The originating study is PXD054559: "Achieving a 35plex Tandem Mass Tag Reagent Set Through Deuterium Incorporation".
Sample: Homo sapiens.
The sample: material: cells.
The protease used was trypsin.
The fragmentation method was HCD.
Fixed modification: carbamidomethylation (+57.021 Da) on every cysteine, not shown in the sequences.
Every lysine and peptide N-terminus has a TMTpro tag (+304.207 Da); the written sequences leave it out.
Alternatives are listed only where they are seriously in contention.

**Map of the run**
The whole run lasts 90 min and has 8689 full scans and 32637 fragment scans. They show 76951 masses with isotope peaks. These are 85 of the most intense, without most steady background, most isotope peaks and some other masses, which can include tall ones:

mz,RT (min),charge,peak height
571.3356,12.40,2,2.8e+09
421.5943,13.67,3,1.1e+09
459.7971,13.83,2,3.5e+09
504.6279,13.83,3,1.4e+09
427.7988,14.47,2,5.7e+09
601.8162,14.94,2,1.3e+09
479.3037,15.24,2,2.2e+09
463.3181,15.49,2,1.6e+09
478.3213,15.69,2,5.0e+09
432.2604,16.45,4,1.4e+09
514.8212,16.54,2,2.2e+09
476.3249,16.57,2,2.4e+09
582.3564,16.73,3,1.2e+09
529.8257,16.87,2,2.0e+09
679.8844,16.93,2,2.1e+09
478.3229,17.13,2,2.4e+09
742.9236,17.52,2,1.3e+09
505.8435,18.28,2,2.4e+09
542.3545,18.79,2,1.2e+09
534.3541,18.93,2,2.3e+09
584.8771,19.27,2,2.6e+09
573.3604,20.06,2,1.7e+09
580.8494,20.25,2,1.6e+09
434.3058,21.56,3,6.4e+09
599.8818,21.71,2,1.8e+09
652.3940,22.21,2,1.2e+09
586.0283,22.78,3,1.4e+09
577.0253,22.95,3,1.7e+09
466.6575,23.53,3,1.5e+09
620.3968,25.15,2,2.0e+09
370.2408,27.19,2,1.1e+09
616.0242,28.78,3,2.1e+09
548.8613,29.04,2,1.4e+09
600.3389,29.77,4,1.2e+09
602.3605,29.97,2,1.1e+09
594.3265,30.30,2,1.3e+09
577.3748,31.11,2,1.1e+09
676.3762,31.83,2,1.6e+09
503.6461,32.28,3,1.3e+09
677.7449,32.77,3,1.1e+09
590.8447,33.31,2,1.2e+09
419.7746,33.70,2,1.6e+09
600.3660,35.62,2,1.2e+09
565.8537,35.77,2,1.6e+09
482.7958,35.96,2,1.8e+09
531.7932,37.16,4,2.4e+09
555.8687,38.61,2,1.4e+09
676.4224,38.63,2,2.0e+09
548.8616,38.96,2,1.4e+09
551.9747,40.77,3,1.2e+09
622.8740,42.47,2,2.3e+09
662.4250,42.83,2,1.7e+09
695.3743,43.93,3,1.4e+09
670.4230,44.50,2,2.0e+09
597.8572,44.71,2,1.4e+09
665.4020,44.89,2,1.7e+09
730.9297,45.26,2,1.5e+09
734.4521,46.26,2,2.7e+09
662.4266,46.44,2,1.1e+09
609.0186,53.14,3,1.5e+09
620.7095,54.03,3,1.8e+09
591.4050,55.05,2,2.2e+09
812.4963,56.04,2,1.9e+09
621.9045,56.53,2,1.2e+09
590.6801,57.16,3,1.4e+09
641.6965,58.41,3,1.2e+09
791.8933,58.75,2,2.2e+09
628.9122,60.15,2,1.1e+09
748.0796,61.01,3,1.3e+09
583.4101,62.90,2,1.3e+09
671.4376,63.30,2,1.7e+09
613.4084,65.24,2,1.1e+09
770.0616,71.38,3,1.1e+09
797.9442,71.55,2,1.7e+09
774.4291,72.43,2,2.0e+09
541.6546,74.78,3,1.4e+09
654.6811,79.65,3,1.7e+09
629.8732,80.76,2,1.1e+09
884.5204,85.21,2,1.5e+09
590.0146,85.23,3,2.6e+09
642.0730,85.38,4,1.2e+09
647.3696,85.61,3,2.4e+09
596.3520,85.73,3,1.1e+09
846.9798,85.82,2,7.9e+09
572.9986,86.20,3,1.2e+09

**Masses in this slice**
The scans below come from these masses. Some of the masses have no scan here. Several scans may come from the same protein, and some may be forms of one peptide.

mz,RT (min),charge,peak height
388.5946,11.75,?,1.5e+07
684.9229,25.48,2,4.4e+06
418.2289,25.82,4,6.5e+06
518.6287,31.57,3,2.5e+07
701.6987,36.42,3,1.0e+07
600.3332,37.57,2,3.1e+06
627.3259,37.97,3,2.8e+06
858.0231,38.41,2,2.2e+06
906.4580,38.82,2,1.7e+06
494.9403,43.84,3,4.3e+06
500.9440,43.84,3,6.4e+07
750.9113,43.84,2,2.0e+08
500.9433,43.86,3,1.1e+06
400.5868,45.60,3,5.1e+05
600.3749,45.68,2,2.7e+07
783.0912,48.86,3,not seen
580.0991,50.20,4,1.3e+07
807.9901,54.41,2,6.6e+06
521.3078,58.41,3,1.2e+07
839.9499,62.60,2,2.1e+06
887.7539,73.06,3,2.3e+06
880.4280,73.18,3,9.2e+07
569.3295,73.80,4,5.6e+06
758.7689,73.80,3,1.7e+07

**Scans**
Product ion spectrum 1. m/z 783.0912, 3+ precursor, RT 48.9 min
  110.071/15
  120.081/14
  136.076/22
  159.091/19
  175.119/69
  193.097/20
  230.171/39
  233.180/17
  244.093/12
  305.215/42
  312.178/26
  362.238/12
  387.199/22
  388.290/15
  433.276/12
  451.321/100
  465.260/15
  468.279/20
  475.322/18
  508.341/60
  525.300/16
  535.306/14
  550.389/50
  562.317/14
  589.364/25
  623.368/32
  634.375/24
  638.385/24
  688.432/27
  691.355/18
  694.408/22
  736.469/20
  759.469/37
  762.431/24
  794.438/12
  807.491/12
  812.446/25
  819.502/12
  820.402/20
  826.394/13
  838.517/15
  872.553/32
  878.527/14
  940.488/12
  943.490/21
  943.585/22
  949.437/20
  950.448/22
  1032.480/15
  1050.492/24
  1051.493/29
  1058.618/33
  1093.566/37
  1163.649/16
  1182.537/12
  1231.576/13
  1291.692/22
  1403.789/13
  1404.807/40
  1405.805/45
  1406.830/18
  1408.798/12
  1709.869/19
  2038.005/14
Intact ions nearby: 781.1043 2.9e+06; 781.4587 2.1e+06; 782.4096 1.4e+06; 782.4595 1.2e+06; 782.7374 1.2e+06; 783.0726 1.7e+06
Peaks accounted for: Imm-Y (136.076) | y1+ (175.119) | tag ion (305.215) | y3+ (387.199) | b1+ (468.279) | b2+ (525.300) | b3+ (638.385) | b5-H2O+ (794.438) | b5+ (812.446) | y4+ (819.502) | y14++ (940.488) | b6+ (943.490) | y8+ (1291.692) | y12+ (1709.869)
Leading candidate: YGISSMIQSQEKPDR
How sure: 0.99

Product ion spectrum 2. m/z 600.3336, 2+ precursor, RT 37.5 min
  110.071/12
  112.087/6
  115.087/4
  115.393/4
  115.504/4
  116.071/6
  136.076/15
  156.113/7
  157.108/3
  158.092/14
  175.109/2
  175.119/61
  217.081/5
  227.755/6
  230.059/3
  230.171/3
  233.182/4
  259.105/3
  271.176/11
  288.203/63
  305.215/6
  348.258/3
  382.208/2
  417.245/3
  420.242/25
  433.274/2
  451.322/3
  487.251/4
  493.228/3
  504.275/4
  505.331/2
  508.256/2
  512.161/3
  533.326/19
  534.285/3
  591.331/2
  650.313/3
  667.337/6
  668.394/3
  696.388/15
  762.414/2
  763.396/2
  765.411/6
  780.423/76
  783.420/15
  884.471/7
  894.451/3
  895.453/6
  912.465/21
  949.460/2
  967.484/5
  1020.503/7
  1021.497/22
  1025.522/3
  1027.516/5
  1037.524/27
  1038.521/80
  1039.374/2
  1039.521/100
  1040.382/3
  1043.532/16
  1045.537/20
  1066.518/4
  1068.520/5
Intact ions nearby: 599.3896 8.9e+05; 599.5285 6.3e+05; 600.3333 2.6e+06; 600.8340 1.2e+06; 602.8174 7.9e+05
Peaks accounted for: Imm-R-NH3 (112.087) | Imm-Y (136.076) | y1-H2O+ (157.108) | y1-NH3+ (158.092) | y1+ (175.119) | internal SE (217.081) | y2-NH3+ (271.176) | y2+ (288.203) | tag ion (305.215) | y6-NH3++ (382.208) | y3+ (417.245) | b1+ (420.242) | y4-NH3+ (487.251) | internal LYSE (493.228) | y4+ (504.275) | a2+ (505.331) | b2+ (533.326) | p-H2O++ (591.331) | y5-NH3+ (650.313) | y5+ (667.337) | a3+ (668.394) | b3+ (696.388) | y6-H2O+ (762.414) | y6-NH3+ (763.396) | b4-H2O+ (765.411) | y6+ (780.423) | b4+ (783.420) | a5+ (884.471) | b5-H2O+ (894.451) | b5+ (912.465)
Leading candidate: DLYSELR
How sure: 0.99

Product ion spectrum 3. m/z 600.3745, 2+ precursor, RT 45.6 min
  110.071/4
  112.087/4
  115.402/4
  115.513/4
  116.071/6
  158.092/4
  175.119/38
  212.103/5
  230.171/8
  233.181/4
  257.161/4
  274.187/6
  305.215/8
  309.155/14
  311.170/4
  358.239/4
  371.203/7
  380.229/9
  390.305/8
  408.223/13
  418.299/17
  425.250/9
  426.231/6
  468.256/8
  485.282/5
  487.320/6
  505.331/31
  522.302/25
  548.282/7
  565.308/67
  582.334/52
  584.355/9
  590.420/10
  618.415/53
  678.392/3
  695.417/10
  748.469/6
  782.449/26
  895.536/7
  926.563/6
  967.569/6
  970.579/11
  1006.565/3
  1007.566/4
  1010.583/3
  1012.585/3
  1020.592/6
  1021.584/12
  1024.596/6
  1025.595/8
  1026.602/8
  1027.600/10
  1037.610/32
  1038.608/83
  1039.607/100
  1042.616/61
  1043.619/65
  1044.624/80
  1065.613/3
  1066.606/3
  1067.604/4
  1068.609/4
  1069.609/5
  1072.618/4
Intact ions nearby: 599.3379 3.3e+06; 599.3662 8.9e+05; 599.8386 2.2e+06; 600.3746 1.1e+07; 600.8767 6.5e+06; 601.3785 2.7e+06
Peaks accounted for: Imm-R-NH3 (112.087) | y1-NH3+ (158.092) | y1+ (175.119) | y2-NH3+ (257.161) | y2+ (274.187) | tag ion (305.215) | internal PPN (309.155) | internal PNV (311.170) | y3-NH3+ (371.203) | a1+ (390.305) | internal PPNV (408.223) | b1+ (418.299) | y4-NH3+ (468.256) | y4+ (485.282) | b2-H2O+ (487.320) | b2+ (505.331) | y5-NH3+ (565.308) | y5+ (582.334) | a3+ (590.420) | b3+ (618.415) | y6-NH3+ (678.392) | y6+ (695.417) | y7+ (782.449) | b6+ (926.563)
Leading candidate: LSLPPNVR
How sure: 0.99

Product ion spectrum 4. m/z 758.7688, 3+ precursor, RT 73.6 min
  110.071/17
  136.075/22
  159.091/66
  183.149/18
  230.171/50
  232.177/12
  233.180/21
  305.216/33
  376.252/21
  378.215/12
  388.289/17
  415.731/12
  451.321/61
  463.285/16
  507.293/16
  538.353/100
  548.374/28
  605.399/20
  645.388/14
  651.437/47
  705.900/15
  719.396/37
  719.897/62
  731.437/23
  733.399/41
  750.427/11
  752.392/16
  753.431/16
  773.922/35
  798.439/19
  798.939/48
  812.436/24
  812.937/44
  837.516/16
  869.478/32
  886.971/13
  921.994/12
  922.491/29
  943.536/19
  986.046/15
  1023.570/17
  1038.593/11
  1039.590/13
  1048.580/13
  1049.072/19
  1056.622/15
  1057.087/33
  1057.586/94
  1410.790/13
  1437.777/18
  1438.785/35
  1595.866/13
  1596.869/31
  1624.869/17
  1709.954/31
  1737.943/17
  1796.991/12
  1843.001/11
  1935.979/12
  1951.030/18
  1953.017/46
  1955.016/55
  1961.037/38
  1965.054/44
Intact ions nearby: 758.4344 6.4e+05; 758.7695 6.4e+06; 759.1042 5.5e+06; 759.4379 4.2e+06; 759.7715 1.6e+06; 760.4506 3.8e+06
Peaks accounted for: Imm-Y (136.075) | Imm-W (159.091) | tag ion (305.216) | b1+ (376.252) | b5-NH3++ (415.731) | y1+ (451.321) | b2+ (507.293) | y2+ (538.353) | y3+ (651.437) | y9-NH3++ (705.900) | b10++ (719.396) | b10++ M+1 (719.897) | b4-NH3+ (733.399) | b4+ (750.427) | b11++ (812.436) | b11++ M+1 (812.937) | y4+ (837.516) | b6-NH3+ (943.536) | y6+ (1038.593) | y6+ M+1 (1039.590) | b7-NH3+ (1056.622) | y9-NH3+ (1410.790) | b10+ (1437.777)
Leading candidate: AMSRPILYSNWLSK
How sure: 0.99

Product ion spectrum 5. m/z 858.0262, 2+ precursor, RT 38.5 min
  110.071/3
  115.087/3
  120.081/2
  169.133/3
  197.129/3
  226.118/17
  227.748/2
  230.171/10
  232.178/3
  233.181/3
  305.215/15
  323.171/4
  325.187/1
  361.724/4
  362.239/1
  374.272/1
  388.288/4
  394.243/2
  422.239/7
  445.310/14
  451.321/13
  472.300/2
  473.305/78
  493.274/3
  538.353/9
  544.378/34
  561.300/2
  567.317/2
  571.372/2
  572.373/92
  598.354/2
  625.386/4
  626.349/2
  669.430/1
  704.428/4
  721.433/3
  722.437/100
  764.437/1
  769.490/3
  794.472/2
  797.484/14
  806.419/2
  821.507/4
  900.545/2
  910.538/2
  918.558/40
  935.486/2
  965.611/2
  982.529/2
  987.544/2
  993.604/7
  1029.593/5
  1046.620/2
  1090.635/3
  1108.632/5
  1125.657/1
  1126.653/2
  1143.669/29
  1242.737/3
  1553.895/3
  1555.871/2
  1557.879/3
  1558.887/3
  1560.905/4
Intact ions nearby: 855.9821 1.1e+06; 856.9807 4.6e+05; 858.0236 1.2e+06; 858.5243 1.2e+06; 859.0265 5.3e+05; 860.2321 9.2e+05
Peaks accounted for: internal VP-CO (169.133) | internal VP (197.129) | internal PQ (226.118) | tag ion (305.215) | internal PQP (323.171) | internal VPQ (325.187) | a1+ (374.272) | internal VPQP (422.239) | a2+ (445.310) | y1+ (451.321) | b2+ (473.305) | y2+ (538.353) | a3+ (544.378) | b3+ (572.373) | y3+ (625.386) | b4+ (669.430) | y4-H2O+ (704.428) | y4+ (722.437) | a5+ (769.490) | b5+ (797.484) | y5+ (821.507) | y6-H2O+ (900.545) | y6+ (918.558) | a7+ (965.611) | b7+ (993.604) | y7-NH3+ (1029.593) | y7+ (1046.620) | y8-H2O+ (1125.657) | y8-NH3+ (1126.653) | y8+ (1143.669) | y9+ (1242.737)
Leading candidate: PAVPQPVPSSK
How sure: 0.90

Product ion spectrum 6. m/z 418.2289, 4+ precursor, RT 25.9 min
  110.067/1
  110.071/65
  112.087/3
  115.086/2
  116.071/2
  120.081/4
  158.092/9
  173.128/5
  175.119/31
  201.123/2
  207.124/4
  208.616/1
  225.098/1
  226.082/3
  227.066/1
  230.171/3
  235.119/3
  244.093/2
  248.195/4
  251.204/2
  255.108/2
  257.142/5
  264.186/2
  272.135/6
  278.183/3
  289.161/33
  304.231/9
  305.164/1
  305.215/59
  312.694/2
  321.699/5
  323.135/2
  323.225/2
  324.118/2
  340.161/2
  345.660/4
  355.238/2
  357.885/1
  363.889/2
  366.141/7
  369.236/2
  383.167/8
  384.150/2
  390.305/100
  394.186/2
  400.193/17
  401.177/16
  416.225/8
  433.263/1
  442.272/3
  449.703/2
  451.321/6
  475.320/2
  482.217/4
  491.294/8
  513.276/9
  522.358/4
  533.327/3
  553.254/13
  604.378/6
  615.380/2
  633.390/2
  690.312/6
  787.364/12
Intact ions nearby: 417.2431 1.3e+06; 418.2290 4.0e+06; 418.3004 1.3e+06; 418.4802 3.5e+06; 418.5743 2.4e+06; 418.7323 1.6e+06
Peaks accounted for: Imm-H (110.071) | Imm-R-NH3 (112.087) | Imm-F (120.081) | y1-NH3+ (158.092) | internal SL-CO (173.128) | y1+ (175.119) | internal SL (201.123) | internal PH-CO (207.124) | internal HS (225.098) | internal PH (235.119) | b2++ (278.183) | y2-NH3+ (305.164) | tag ion (305.215) | b3-H2O++ (312.694) | b3++ (321.699) | y5++ (345.660) | b4-H2O++ (369.236) | a1+ (390.305) | y6++ (394.186) | b5-H2O++ (433.263) | b5++ (442.272) | y7-NH3++ (449.703) | y3+ (482.217) | y4+ (553.254) | y5+ (690.312) | y6+ (787.364)
Leading candidate: LHSLQPHACFR
How sure: 0.99

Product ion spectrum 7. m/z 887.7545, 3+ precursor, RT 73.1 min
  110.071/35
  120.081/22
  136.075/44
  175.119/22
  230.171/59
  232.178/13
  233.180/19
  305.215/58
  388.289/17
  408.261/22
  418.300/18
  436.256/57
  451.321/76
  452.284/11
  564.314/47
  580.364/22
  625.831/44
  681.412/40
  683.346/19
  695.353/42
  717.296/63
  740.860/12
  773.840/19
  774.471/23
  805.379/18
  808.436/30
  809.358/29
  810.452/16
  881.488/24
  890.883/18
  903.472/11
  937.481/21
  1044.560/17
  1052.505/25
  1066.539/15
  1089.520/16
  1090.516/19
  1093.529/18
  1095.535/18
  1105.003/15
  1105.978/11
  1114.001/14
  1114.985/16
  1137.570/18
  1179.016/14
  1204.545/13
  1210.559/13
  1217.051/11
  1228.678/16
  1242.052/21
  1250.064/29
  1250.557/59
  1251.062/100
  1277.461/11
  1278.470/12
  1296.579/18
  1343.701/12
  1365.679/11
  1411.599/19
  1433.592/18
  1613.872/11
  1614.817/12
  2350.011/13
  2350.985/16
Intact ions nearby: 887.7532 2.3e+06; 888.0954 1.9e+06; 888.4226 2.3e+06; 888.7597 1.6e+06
Peaks accounted for: Imm-Y (136.075) | tag ion (305.215) | a1+ (408.261) | b1+ (436.256) | y1+ (451.321) | b2+ (564.314) | y2+ (580.364) | y3+ (681.412) | y9++ (683.346) | b3+ (695.353) | y10++ (740.860) | y11++ (805.379) | b4+ (808.436) | y4+ (810.452) | y5+ (881.488) | b5+ (937.481) | y6+ (1044.560) | b6+ (1052.505) | y16-NH3++ (1105.003) | y8+ (1228.678) | b8+ (1296.579) | y9+ (1365.679) | b9+ (1433.592)
Leading candidate: MQMLEDEDDLAYAETEK with a sodium ion in place of a proton (+21.982 Da) (unlocalised)
How sure: 0.90

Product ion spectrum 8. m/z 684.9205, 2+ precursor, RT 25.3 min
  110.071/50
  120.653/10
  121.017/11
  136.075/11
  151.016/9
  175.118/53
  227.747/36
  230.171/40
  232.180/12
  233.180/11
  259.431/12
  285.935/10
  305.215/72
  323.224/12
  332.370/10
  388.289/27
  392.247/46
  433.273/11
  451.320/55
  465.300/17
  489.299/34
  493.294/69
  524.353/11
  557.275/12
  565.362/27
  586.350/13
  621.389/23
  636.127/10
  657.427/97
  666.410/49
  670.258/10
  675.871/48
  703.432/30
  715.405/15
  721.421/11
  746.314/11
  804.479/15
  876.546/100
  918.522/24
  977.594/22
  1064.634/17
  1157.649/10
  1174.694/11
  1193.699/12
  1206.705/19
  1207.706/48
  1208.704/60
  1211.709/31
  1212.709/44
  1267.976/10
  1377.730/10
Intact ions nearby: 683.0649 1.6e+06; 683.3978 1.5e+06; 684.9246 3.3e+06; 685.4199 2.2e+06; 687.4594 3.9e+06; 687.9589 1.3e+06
Peaks accounted for: tag ion (305.215) | b1+ (392.247) | y1+ (451.320) | a2+ (465.300) | y6++ (489.299) | b2+ (493.294) | y2+ (565.362) | y3+ (666.410) | b4+ (703.432) | b5+ (804.479) | y5+ (876.546) | b6+ (918.522) | y6+ (977.594)
Leading candidate: STPLTNK
How sure: 0.95

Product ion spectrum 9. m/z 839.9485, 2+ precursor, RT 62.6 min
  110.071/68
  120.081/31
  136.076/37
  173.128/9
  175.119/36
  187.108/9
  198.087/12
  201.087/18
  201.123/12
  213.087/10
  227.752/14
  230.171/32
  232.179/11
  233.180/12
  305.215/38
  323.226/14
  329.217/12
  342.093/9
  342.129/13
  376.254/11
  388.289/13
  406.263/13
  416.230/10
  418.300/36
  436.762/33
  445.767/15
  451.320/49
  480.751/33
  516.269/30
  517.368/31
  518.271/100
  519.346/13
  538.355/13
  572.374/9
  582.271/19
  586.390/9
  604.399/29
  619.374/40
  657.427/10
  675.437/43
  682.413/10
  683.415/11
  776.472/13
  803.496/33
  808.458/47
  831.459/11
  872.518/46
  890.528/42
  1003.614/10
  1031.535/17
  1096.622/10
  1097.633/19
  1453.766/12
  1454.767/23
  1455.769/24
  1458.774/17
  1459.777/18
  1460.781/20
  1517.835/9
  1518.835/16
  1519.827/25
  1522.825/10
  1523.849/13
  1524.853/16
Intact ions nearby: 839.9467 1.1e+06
Peaks accounted for: no ion series assigned
Leading candidate: no confident match

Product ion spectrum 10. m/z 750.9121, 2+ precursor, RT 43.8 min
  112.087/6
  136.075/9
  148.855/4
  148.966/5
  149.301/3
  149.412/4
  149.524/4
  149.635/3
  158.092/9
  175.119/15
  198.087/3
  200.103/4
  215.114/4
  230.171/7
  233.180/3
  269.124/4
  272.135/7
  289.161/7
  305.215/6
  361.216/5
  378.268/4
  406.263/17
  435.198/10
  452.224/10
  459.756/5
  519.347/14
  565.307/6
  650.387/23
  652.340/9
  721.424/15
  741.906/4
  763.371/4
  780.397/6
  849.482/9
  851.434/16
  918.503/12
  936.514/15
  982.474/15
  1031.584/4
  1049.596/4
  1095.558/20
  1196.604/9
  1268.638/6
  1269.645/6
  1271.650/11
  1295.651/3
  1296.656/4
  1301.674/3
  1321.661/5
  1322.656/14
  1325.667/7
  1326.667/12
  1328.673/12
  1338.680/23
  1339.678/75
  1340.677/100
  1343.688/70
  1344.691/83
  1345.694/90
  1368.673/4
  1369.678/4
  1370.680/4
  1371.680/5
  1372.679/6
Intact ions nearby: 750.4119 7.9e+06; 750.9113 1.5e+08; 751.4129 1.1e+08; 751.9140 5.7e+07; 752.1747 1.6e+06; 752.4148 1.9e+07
Peaks accounted for: Imm-R-NH3 (112.087) | Imm-Y (136.075) | y1-NH3+ (158.092) | y1+ (175.119) | y2-NH3+ (215.114) | y3-NH3+ (272.135) | y3+ (289.161) | tag ion (305.215) | a1+ (378.268) | b1+ (406.263) | y4-NH3+ (435.198) | y4+ (452.224) | b2+ (519.347) | y5+ (565.307) | b3+ (650.387) | y6+ (652.340) | b4+ (721.424) | p-H2O++ (741.906) | y7-NH3+ (763.371) | y7+ (780.397) | b5+ (849.482) | y8+ (851.434) | b6-H2O+ (918.503) | b6+ (936.514) | y9+ (982.474) | b7-H2O+ (1031.584) | b7+ (1049.596) | y10+ (1095.558)
Leading candidate: TLMAQSIYGGR
How sure: 0.99

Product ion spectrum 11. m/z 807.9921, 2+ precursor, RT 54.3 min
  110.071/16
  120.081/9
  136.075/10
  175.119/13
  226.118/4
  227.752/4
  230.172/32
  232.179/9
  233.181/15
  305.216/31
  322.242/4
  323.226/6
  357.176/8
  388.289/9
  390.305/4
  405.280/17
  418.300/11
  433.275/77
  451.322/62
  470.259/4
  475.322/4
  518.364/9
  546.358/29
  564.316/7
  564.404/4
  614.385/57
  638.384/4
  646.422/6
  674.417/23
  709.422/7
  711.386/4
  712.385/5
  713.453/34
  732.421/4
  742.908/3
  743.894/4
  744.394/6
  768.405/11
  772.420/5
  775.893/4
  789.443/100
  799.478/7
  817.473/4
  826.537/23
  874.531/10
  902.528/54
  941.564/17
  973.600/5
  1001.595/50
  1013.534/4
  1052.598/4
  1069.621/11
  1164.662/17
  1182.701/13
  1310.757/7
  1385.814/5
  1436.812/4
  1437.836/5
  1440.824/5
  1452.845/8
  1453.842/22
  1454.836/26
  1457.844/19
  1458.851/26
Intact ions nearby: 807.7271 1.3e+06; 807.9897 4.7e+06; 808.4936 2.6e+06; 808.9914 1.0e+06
Peaks accounted for: Imm-Y (136.075) | tag ion (305.216) | internal LQD (357.176) | a1+ (405.280) | b1+ (433.275) | y1+ (451.322) | internal LQDI (470.259) | a2+ (518.364) | b2+ (546.358) | y2+ (614.385) | a3+ (646.422) | b3+ (674.417) | y3+ (713.453) | b4-NH3+ (772.420) | b4+ (789.443) | p-NH3++ (799.478) | y4+ (826.537) | a5+ (874.531) | b5+ (902.528) | y5+ (941.564) | a6+ (973.600) | b6+ (1001.595) | y6-NH3+ (1052.598) | y6+ (1069.621) | b7+ (1164.662) | y7+ (1182.701)
Leading candidate: QLQDIVYK
How sure: 0.99

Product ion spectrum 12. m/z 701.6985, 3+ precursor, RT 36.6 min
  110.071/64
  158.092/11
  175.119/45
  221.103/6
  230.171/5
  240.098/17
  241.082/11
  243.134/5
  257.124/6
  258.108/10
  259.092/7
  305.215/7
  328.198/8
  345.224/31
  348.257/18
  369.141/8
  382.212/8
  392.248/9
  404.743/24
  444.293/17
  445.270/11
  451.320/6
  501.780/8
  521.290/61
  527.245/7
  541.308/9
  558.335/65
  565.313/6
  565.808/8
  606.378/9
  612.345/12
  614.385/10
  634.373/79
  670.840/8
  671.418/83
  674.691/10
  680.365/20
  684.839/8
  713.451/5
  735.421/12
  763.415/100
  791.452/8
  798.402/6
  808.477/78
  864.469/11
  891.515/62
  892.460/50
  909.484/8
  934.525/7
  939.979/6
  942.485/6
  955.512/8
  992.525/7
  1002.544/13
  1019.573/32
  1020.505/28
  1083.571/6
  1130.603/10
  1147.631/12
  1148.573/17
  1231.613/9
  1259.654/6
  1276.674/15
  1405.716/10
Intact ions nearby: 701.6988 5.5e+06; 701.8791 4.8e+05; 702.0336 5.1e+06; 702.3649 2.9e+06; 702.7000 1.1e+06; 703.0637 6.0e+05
Peaks accounted for: Imm-H (110.071) | y1-NH3+ (158.092) | y1+ (175.119) | internal EQ-H2O (240.098) | internal EE-H2O (241.082) | internal EL (243.134) | internal QQ (257.124) | internal EQ (258.108) | internal EE (259.092) | tag ion (305.215) | y3-NH3+ (328.198) | y3+ (345.224) | b1+ (392.248) | y7++ (404.743) | y4+ (444.293) | b2+ (521.290) | y5-NH3+ (541.308) | y5+ (558.335) | a3+ (606.378) | b3+ (634.373) | y11++ (670.840) | y6+ (671.418) | p-CH4SO+++ (680.365) | a4+ (735.421) | b4+ (763.415) | y7-NH3+ (791.452) | y7+ (808.477) | y8-CH4SO+ (891.515) | b5+ (892.460) | y8+ (955.512) | y9-CH4SO+ (1019.573) | y9+ (1083.571) | y10-CH4SO+ (1147.631) | b7+ (1148.573) | b8-CH4SO+ (1231.613) | y11-CH4SO+ (1276.674) | y12-CH4SO+ (1405.716)
Leading candidate: SELEEQQM(+15.99)HLNVGLR
How sure: 0.99

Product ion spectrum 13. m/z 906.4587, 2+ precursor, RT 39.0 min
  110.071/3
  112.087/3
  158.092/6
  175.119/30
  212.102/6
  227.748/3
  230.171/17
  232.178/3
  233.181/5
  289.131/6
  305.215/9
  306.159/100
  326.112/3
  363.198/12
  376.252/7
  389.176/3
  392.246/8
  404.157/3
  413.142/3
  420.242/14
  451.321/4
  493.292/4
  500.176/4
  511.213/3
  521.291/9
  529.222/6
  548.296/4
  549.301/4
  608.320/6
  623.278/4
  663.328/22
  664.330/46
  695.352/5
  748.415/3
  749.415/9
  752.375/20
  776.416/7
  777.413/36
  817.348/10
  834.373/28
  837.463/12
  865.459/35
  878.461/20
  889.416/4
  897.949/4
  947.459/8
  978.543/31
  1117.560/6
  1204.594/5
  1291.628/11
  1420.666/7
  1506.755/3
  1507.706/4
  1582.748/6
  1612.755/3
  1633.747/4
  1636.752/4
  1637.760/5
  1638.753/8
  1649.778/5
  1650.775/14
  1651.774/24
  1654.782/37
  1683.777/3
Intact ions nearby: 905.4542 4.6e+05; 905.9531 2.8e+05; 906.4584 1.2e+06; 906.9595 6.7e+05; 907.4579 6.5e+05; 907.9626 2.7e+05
Peaks accounted for: Imm-R-NH3 (112.087) | y1-NH3+ (158.092) | y1+ (175.119) | internal PN (212.102) | y2-NH3+ (289.131) | tag ion (305.215) | y2+ (306.159) | b1+ (392.246) | y3-NH3+ (404.157) | a2+ (493.292) | b2+ (521.291) | internal PNTTD (529.222) | b3+ (608.320) | y5+ (623.278) | b4+ (695.352) | b5+ (752.375) | y7-NH3+ (817.348) | y7+ (834.373) | a6+ (837.463) | b6+ (865.459) | p-NH3++ (897.949) | y8+ (947.459) | b7+ (978.543) | y10+ (1117.560) | y11+ (1204.594) | y12+ (1291.628) | y13+ (1420.666) | b12+ (1506.755)
Leading candidate: SESSGILPNTTDMR
How sure: 0.99

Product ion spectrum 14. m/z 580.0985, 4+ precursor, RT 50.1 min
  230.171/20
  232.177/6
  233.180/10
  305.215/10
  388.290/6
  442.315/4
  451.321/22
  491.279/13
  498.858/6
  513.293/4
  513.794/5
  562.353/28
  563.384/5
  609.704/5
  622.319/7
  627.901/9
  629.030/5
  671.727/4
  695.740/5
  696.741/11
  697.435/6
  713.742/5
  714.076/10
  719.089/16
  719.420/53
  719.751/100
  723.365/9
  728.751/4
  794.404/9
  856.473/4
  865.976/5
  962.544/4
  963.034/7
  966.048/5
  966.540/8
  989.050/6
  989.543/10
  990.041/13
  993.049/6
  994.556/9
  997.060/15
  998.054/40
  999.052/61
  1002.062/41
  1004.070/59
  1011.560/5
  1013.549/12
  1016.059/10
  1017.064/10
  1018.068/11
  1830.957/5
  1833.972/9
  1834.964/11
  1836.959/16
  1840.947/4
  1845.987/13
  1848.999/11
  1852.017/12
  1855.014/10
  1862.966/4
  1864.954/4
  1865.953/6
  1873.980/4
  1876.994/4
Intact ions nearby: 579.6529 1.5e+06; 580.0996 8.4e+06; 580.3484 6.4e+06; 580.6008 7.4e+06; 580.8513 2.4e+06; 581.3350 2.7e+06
Peaks accounted for: tag ion (305.215) | y2++ (442.315) | y1+ (451.321) | b2+ (491.279) | y3++ (498.858) | y4++ (563.384) | y10+++ (609.704) | b3+ (622.319) | y5++ (627.901) | y6-NH3++ (697.435) | b4+ (723.365) | b5+ (794.404)
Leading candidate: GEMTALREELKK
How sure: 0.90

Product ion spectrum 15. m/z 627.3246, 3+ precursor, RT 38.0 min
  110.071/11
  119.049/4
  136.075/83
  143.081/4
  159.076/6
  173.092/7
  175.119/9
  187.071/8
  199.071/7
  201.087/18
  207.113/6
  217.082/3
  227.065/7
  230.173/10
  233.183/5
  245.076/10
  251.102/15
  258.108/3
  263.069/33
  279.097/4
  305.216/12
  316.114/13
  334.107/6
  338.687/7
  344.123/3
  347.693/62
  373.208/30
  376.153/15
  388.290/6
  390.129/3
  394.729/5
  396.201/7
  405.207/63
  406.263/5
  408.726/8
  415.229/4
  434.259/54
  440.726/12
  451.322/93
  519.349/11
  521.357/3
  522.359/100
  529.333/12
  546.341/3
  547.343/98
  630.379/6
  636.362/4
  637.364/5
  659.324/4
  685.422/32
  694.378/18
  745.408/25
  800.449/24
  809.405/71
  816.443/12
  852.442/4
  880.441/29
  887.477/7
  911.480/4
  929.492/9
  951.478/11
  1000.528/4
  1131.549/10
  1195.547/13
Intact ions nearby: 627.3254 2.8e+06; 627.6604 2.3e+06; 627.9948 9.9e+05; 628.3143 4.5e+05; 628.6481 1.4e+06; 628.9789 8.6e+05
Peaks accounted for: Imm-Y (136.075) | internal AA (143.081) | internal DA-CO (159.076) | internal AE-CO (173.092) | internal DA (187.071) | internal AE (201.087) | internal ED-CO (217.082) | internal ED-H2O (227.065) | internal ED (245.076) | internal DY-CO (251.102) | internal DAA (258.108) | internal M(+15.99)D (263.069) | internal DY (279.097) | tag ion (305.216) | internal AED (316.114) | internal M(+15.99)DA (334.107) | internal IM(+15.99)D (376.153) | y8+++ (396.201) | a1+ (406.263) | b1+ (434.259) | y1+ (451.322) | a2+ (519.349) | y2+ (522.359) | b2-H2O+ (529.333) | b2+ (547.343) | b3-CH4SO+ (630.379) | y3+ (685.422) | b3+ (694.378) | b4-CH4SO+ (745.408) | y4+ (800.449) | b4+ (809.405) | b5-CH4SO+ (816.443) | a5+ (852.442) | b5+ (880.441) | b6-CH4SO+ (887.477) | y5-H2O+ (911.480) | y5+ (929.492) | b6+ (951.478) | y6+ (1000.528) | b8-CH4SO+ (1131.549) | b8+ (1195.547)
Leading candidate: EIM(+15.99)DAAEDYAK
How sure: 0.99

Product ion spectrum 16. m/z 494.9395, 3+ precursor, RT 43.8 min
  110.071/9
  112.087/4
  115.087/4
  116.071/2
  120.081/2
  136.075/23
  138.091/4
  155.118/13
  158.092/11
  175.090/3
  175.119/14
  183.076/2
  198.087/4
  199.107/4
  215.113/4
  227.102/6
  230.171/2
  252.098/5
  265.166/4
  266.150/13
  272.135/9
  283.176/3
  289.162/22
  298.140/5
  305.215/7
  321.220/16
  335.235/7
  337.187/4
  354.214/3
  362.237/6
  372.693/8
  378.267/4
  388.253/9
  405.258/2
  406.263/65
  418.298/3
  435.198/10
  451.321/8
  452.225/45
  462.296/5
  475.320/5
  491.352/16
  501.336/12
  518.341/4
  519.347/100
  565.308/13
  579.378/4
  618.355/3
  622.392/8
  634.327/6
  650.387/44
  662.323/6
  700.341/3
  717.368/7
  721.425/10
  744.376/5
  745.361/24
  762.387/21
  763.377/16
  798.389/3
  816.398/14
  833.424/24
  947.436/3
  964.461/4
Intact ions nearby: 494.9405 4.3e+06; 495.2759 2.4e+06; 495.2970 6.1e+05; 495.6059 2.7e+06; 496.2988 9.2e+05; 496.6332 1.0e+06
Compared with scan 10, the neutral mass is about 18.01 Da lighter. Recurring here: scan 10's b1+, b2+, b3+, b4+, y1+, y3+, y4+ and y5+. Moved by the same mass: that scan's y6+ to 634.327, y7+ to 762.387, y8+ to 833.424, y9+ to 964.461.
Peaks accounted for: Imm-R-NH3 (112.087) | Imm-Y (136.075) | y1-NH3+ (158.092) | y1+ (175.119) | internal QS(-18.01) (198.087) | y2-NH3+ (215.113) | y3-NH3+ (272.135) | y3+ (289.162) | tag ion (305.215) | y7-H2O++ (372.693) | a1+ (378.267) | b1+ (406.263) | y4-NH3+ (435.198) | y4+ (452.225) | a2+ (491.352) | b2-H2O+ (501.336) | b2+ (519.347) | y5+ (565.308) | a3+ (622.392) | y6+ (634.327) | b3+ (650.387) | b4+ (721.425) | y7-H2O+ (744.376) | y7-NH3+ (745.361) | y7+ (762.387) | y8-NH3+ (816.398) | y8+ (833.424) | y9-NH3+ (947.436) | y9+ (964.461)
Leading candidate: TLMAQS(-18.01)IYGGR
How sure: 0.90

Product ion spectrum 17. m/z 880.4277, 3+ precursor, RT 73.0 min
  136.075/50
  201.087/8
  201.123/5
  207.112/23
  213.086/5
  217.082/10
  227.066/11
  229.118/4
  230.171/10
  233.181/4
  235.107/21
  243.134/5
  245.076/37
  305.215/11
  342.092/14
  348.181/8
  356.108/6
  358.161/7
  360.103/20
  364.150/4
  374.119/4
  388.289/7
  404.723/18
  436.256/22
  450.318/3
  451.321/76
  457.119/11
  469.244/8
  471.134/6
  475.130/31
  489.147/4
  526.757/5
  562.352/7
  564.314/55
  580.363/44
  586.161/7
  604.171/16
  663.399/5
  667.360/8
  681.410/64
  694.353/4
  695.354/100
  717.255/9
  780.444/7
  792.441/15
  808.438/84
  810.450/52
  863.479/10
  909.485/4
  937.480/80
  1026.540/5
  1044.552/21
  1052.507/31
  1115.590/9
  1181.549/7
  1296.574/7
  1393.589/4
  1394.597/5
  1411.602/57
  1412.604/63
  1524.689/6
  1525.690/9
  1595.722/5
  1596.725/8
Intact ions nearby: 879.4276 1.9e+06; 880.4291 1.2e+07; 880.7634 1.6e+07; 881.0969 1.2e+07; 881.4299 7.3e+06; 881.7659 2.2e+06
Against scan 7, this peptide measures about 21.98 Da lighter. Shared peaks include scan 7's b5+, b6+, b8+, y1+, y2+, y3+, y4+ and y6+. Moved by the same mass: that scan's b9+ to 1411.602.
Peaks accounted for: Imm-Y (136.075) | internal AE (201.087) | internal DL-CO (201.123) | internal AY-CO (207.112) | internal ED-CO (217.082) | internal ED-H2O (227.066) | internal DL (229.118) | internal AY (235.107) | internal LE (243.134) | internal ED (245.076) | tag ion (305.215) | internal DED-H2O (342.092) | internal EDE-H2O (356.108) | internal LED (358.161) | internal DED (360.103) | internal YAE (364.150) | internal EDE (374.119) | b1+ (436.256) | y1+ (451.321) | internal DEDD (475.130) | internal EDED (489.147) | y2-H2O+ (562.352) | b2+ (564.314) | y2+ (580.363) | y3-H2O+ (663.399) | a3+ (667.360) | y3+ (681.410) | b3+ (695.354) | a4+ (780.444) | y4-H2O+ (792.441) | b4+ (808.438) | y4+ (810.450) | y5-H2O+ (863.479) | a5+ (909.485) | b5+ (937.480) | y6-H2O+ (1026.540) | y6+ (1044.552) | b6+ (1052.507) | y7+ (1115.590) | b7+ (1181.549) | b8+ (1296.574) | b9-H2O+ (1393.589) | b9-H2O+ M+1 (1394.597) | b9+ (1411.602) | b9+ M+1 (1412.604) | b10+ (1524.689) | b10+ M+1 (1525.690) | b11+ (1595.722) | b11+ M+1 (1596.725)
Leading candidate: MQMLEDEDDLAYAETEK
How sure: 0.99

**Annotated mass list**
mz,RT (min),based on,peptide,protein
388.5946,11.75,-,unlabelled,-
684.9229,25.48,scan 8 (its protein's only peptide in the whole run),STPLTNK,ASAP2 (rests on one peptide)
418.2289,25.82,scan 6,LHSLQPHACFR,DYNC1H1
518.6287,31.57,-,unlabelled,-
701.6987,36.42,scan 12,SELEEQQM(+15.99)HLNVGLR,DYNC1H1
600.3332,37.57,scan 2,DLYSELR,GPC1
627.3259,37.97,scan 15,EIM(+15.99)DAAEDYAK,DARS1
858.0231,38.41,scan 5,PAVPQPVPSSK,PCGF6
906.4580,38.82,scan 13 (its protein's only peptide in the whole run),SESSGILPNTTDMR,AKAP1 (rests on one peptide)
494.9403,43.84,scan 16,TLMAQS(-18.01)IYGGR,DYNC1H1
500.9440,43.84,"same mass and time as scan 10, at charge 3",TLMAQSIYGGR,DYNC1H1
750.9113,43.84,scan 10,TLMAQSIYGGR,DYNC1H1
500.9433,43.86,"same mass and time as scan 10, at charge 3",TLMAQSIYGGR,DYNC1H1
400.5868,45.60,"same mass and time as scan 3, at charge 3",LSLPPNVR,DYNC1H1
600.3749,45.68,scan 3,LSLPPNVR,DYNC1H1
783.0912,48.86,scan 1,YGISSMIQSQEKPDR,DARS1
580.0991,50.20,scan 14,GEMTALREELKK,DYNC1H1
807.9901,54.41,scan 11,QLQDIVYK,PCGF6
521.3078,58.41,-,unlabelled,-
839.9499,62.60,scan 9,unlabelled,-
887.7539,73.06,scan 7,MQMLEDEDDLAYAETEK + a sodium ion in place of a proton (+21.982 Da) (site open),DYNC1H1
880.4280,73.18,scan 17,MQMLEDEDDLAYAETEK,DYNC1H1
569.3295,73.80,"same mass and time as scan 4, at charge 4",AMSRPILYSNWLSK,DYNC1H1
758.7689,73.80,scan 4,AMSRPILYSNWLSK,DYNC1H1

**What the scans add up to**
- Scans 1 and 15: 2 peptides of Aspartate--tRNA ligase, cytoplasmic (DARS1, P14868). These scans cover residues 16-26 and 29-43 of its 501 residues.
- Scans 3, 4, 6, 7, 10, 12, 14, 16 and 17: 7 peptides of Cytoplasmic dynein 1 heavy chain 1 (DYNC1H1, Q14204). These scans cover residues 2173-2184, 2333-2340, 2866-2879, 3192-3206, 4113-4123, 4245-4255 and 4346-4362 of its 4646 residues.
- Scans 5 and 11: 2 peptides of Polycomb group RING finger protein 6 (PCGF6, Q9BYE7). These scans cover residues 190-197 and 224-234 of its 350 residues.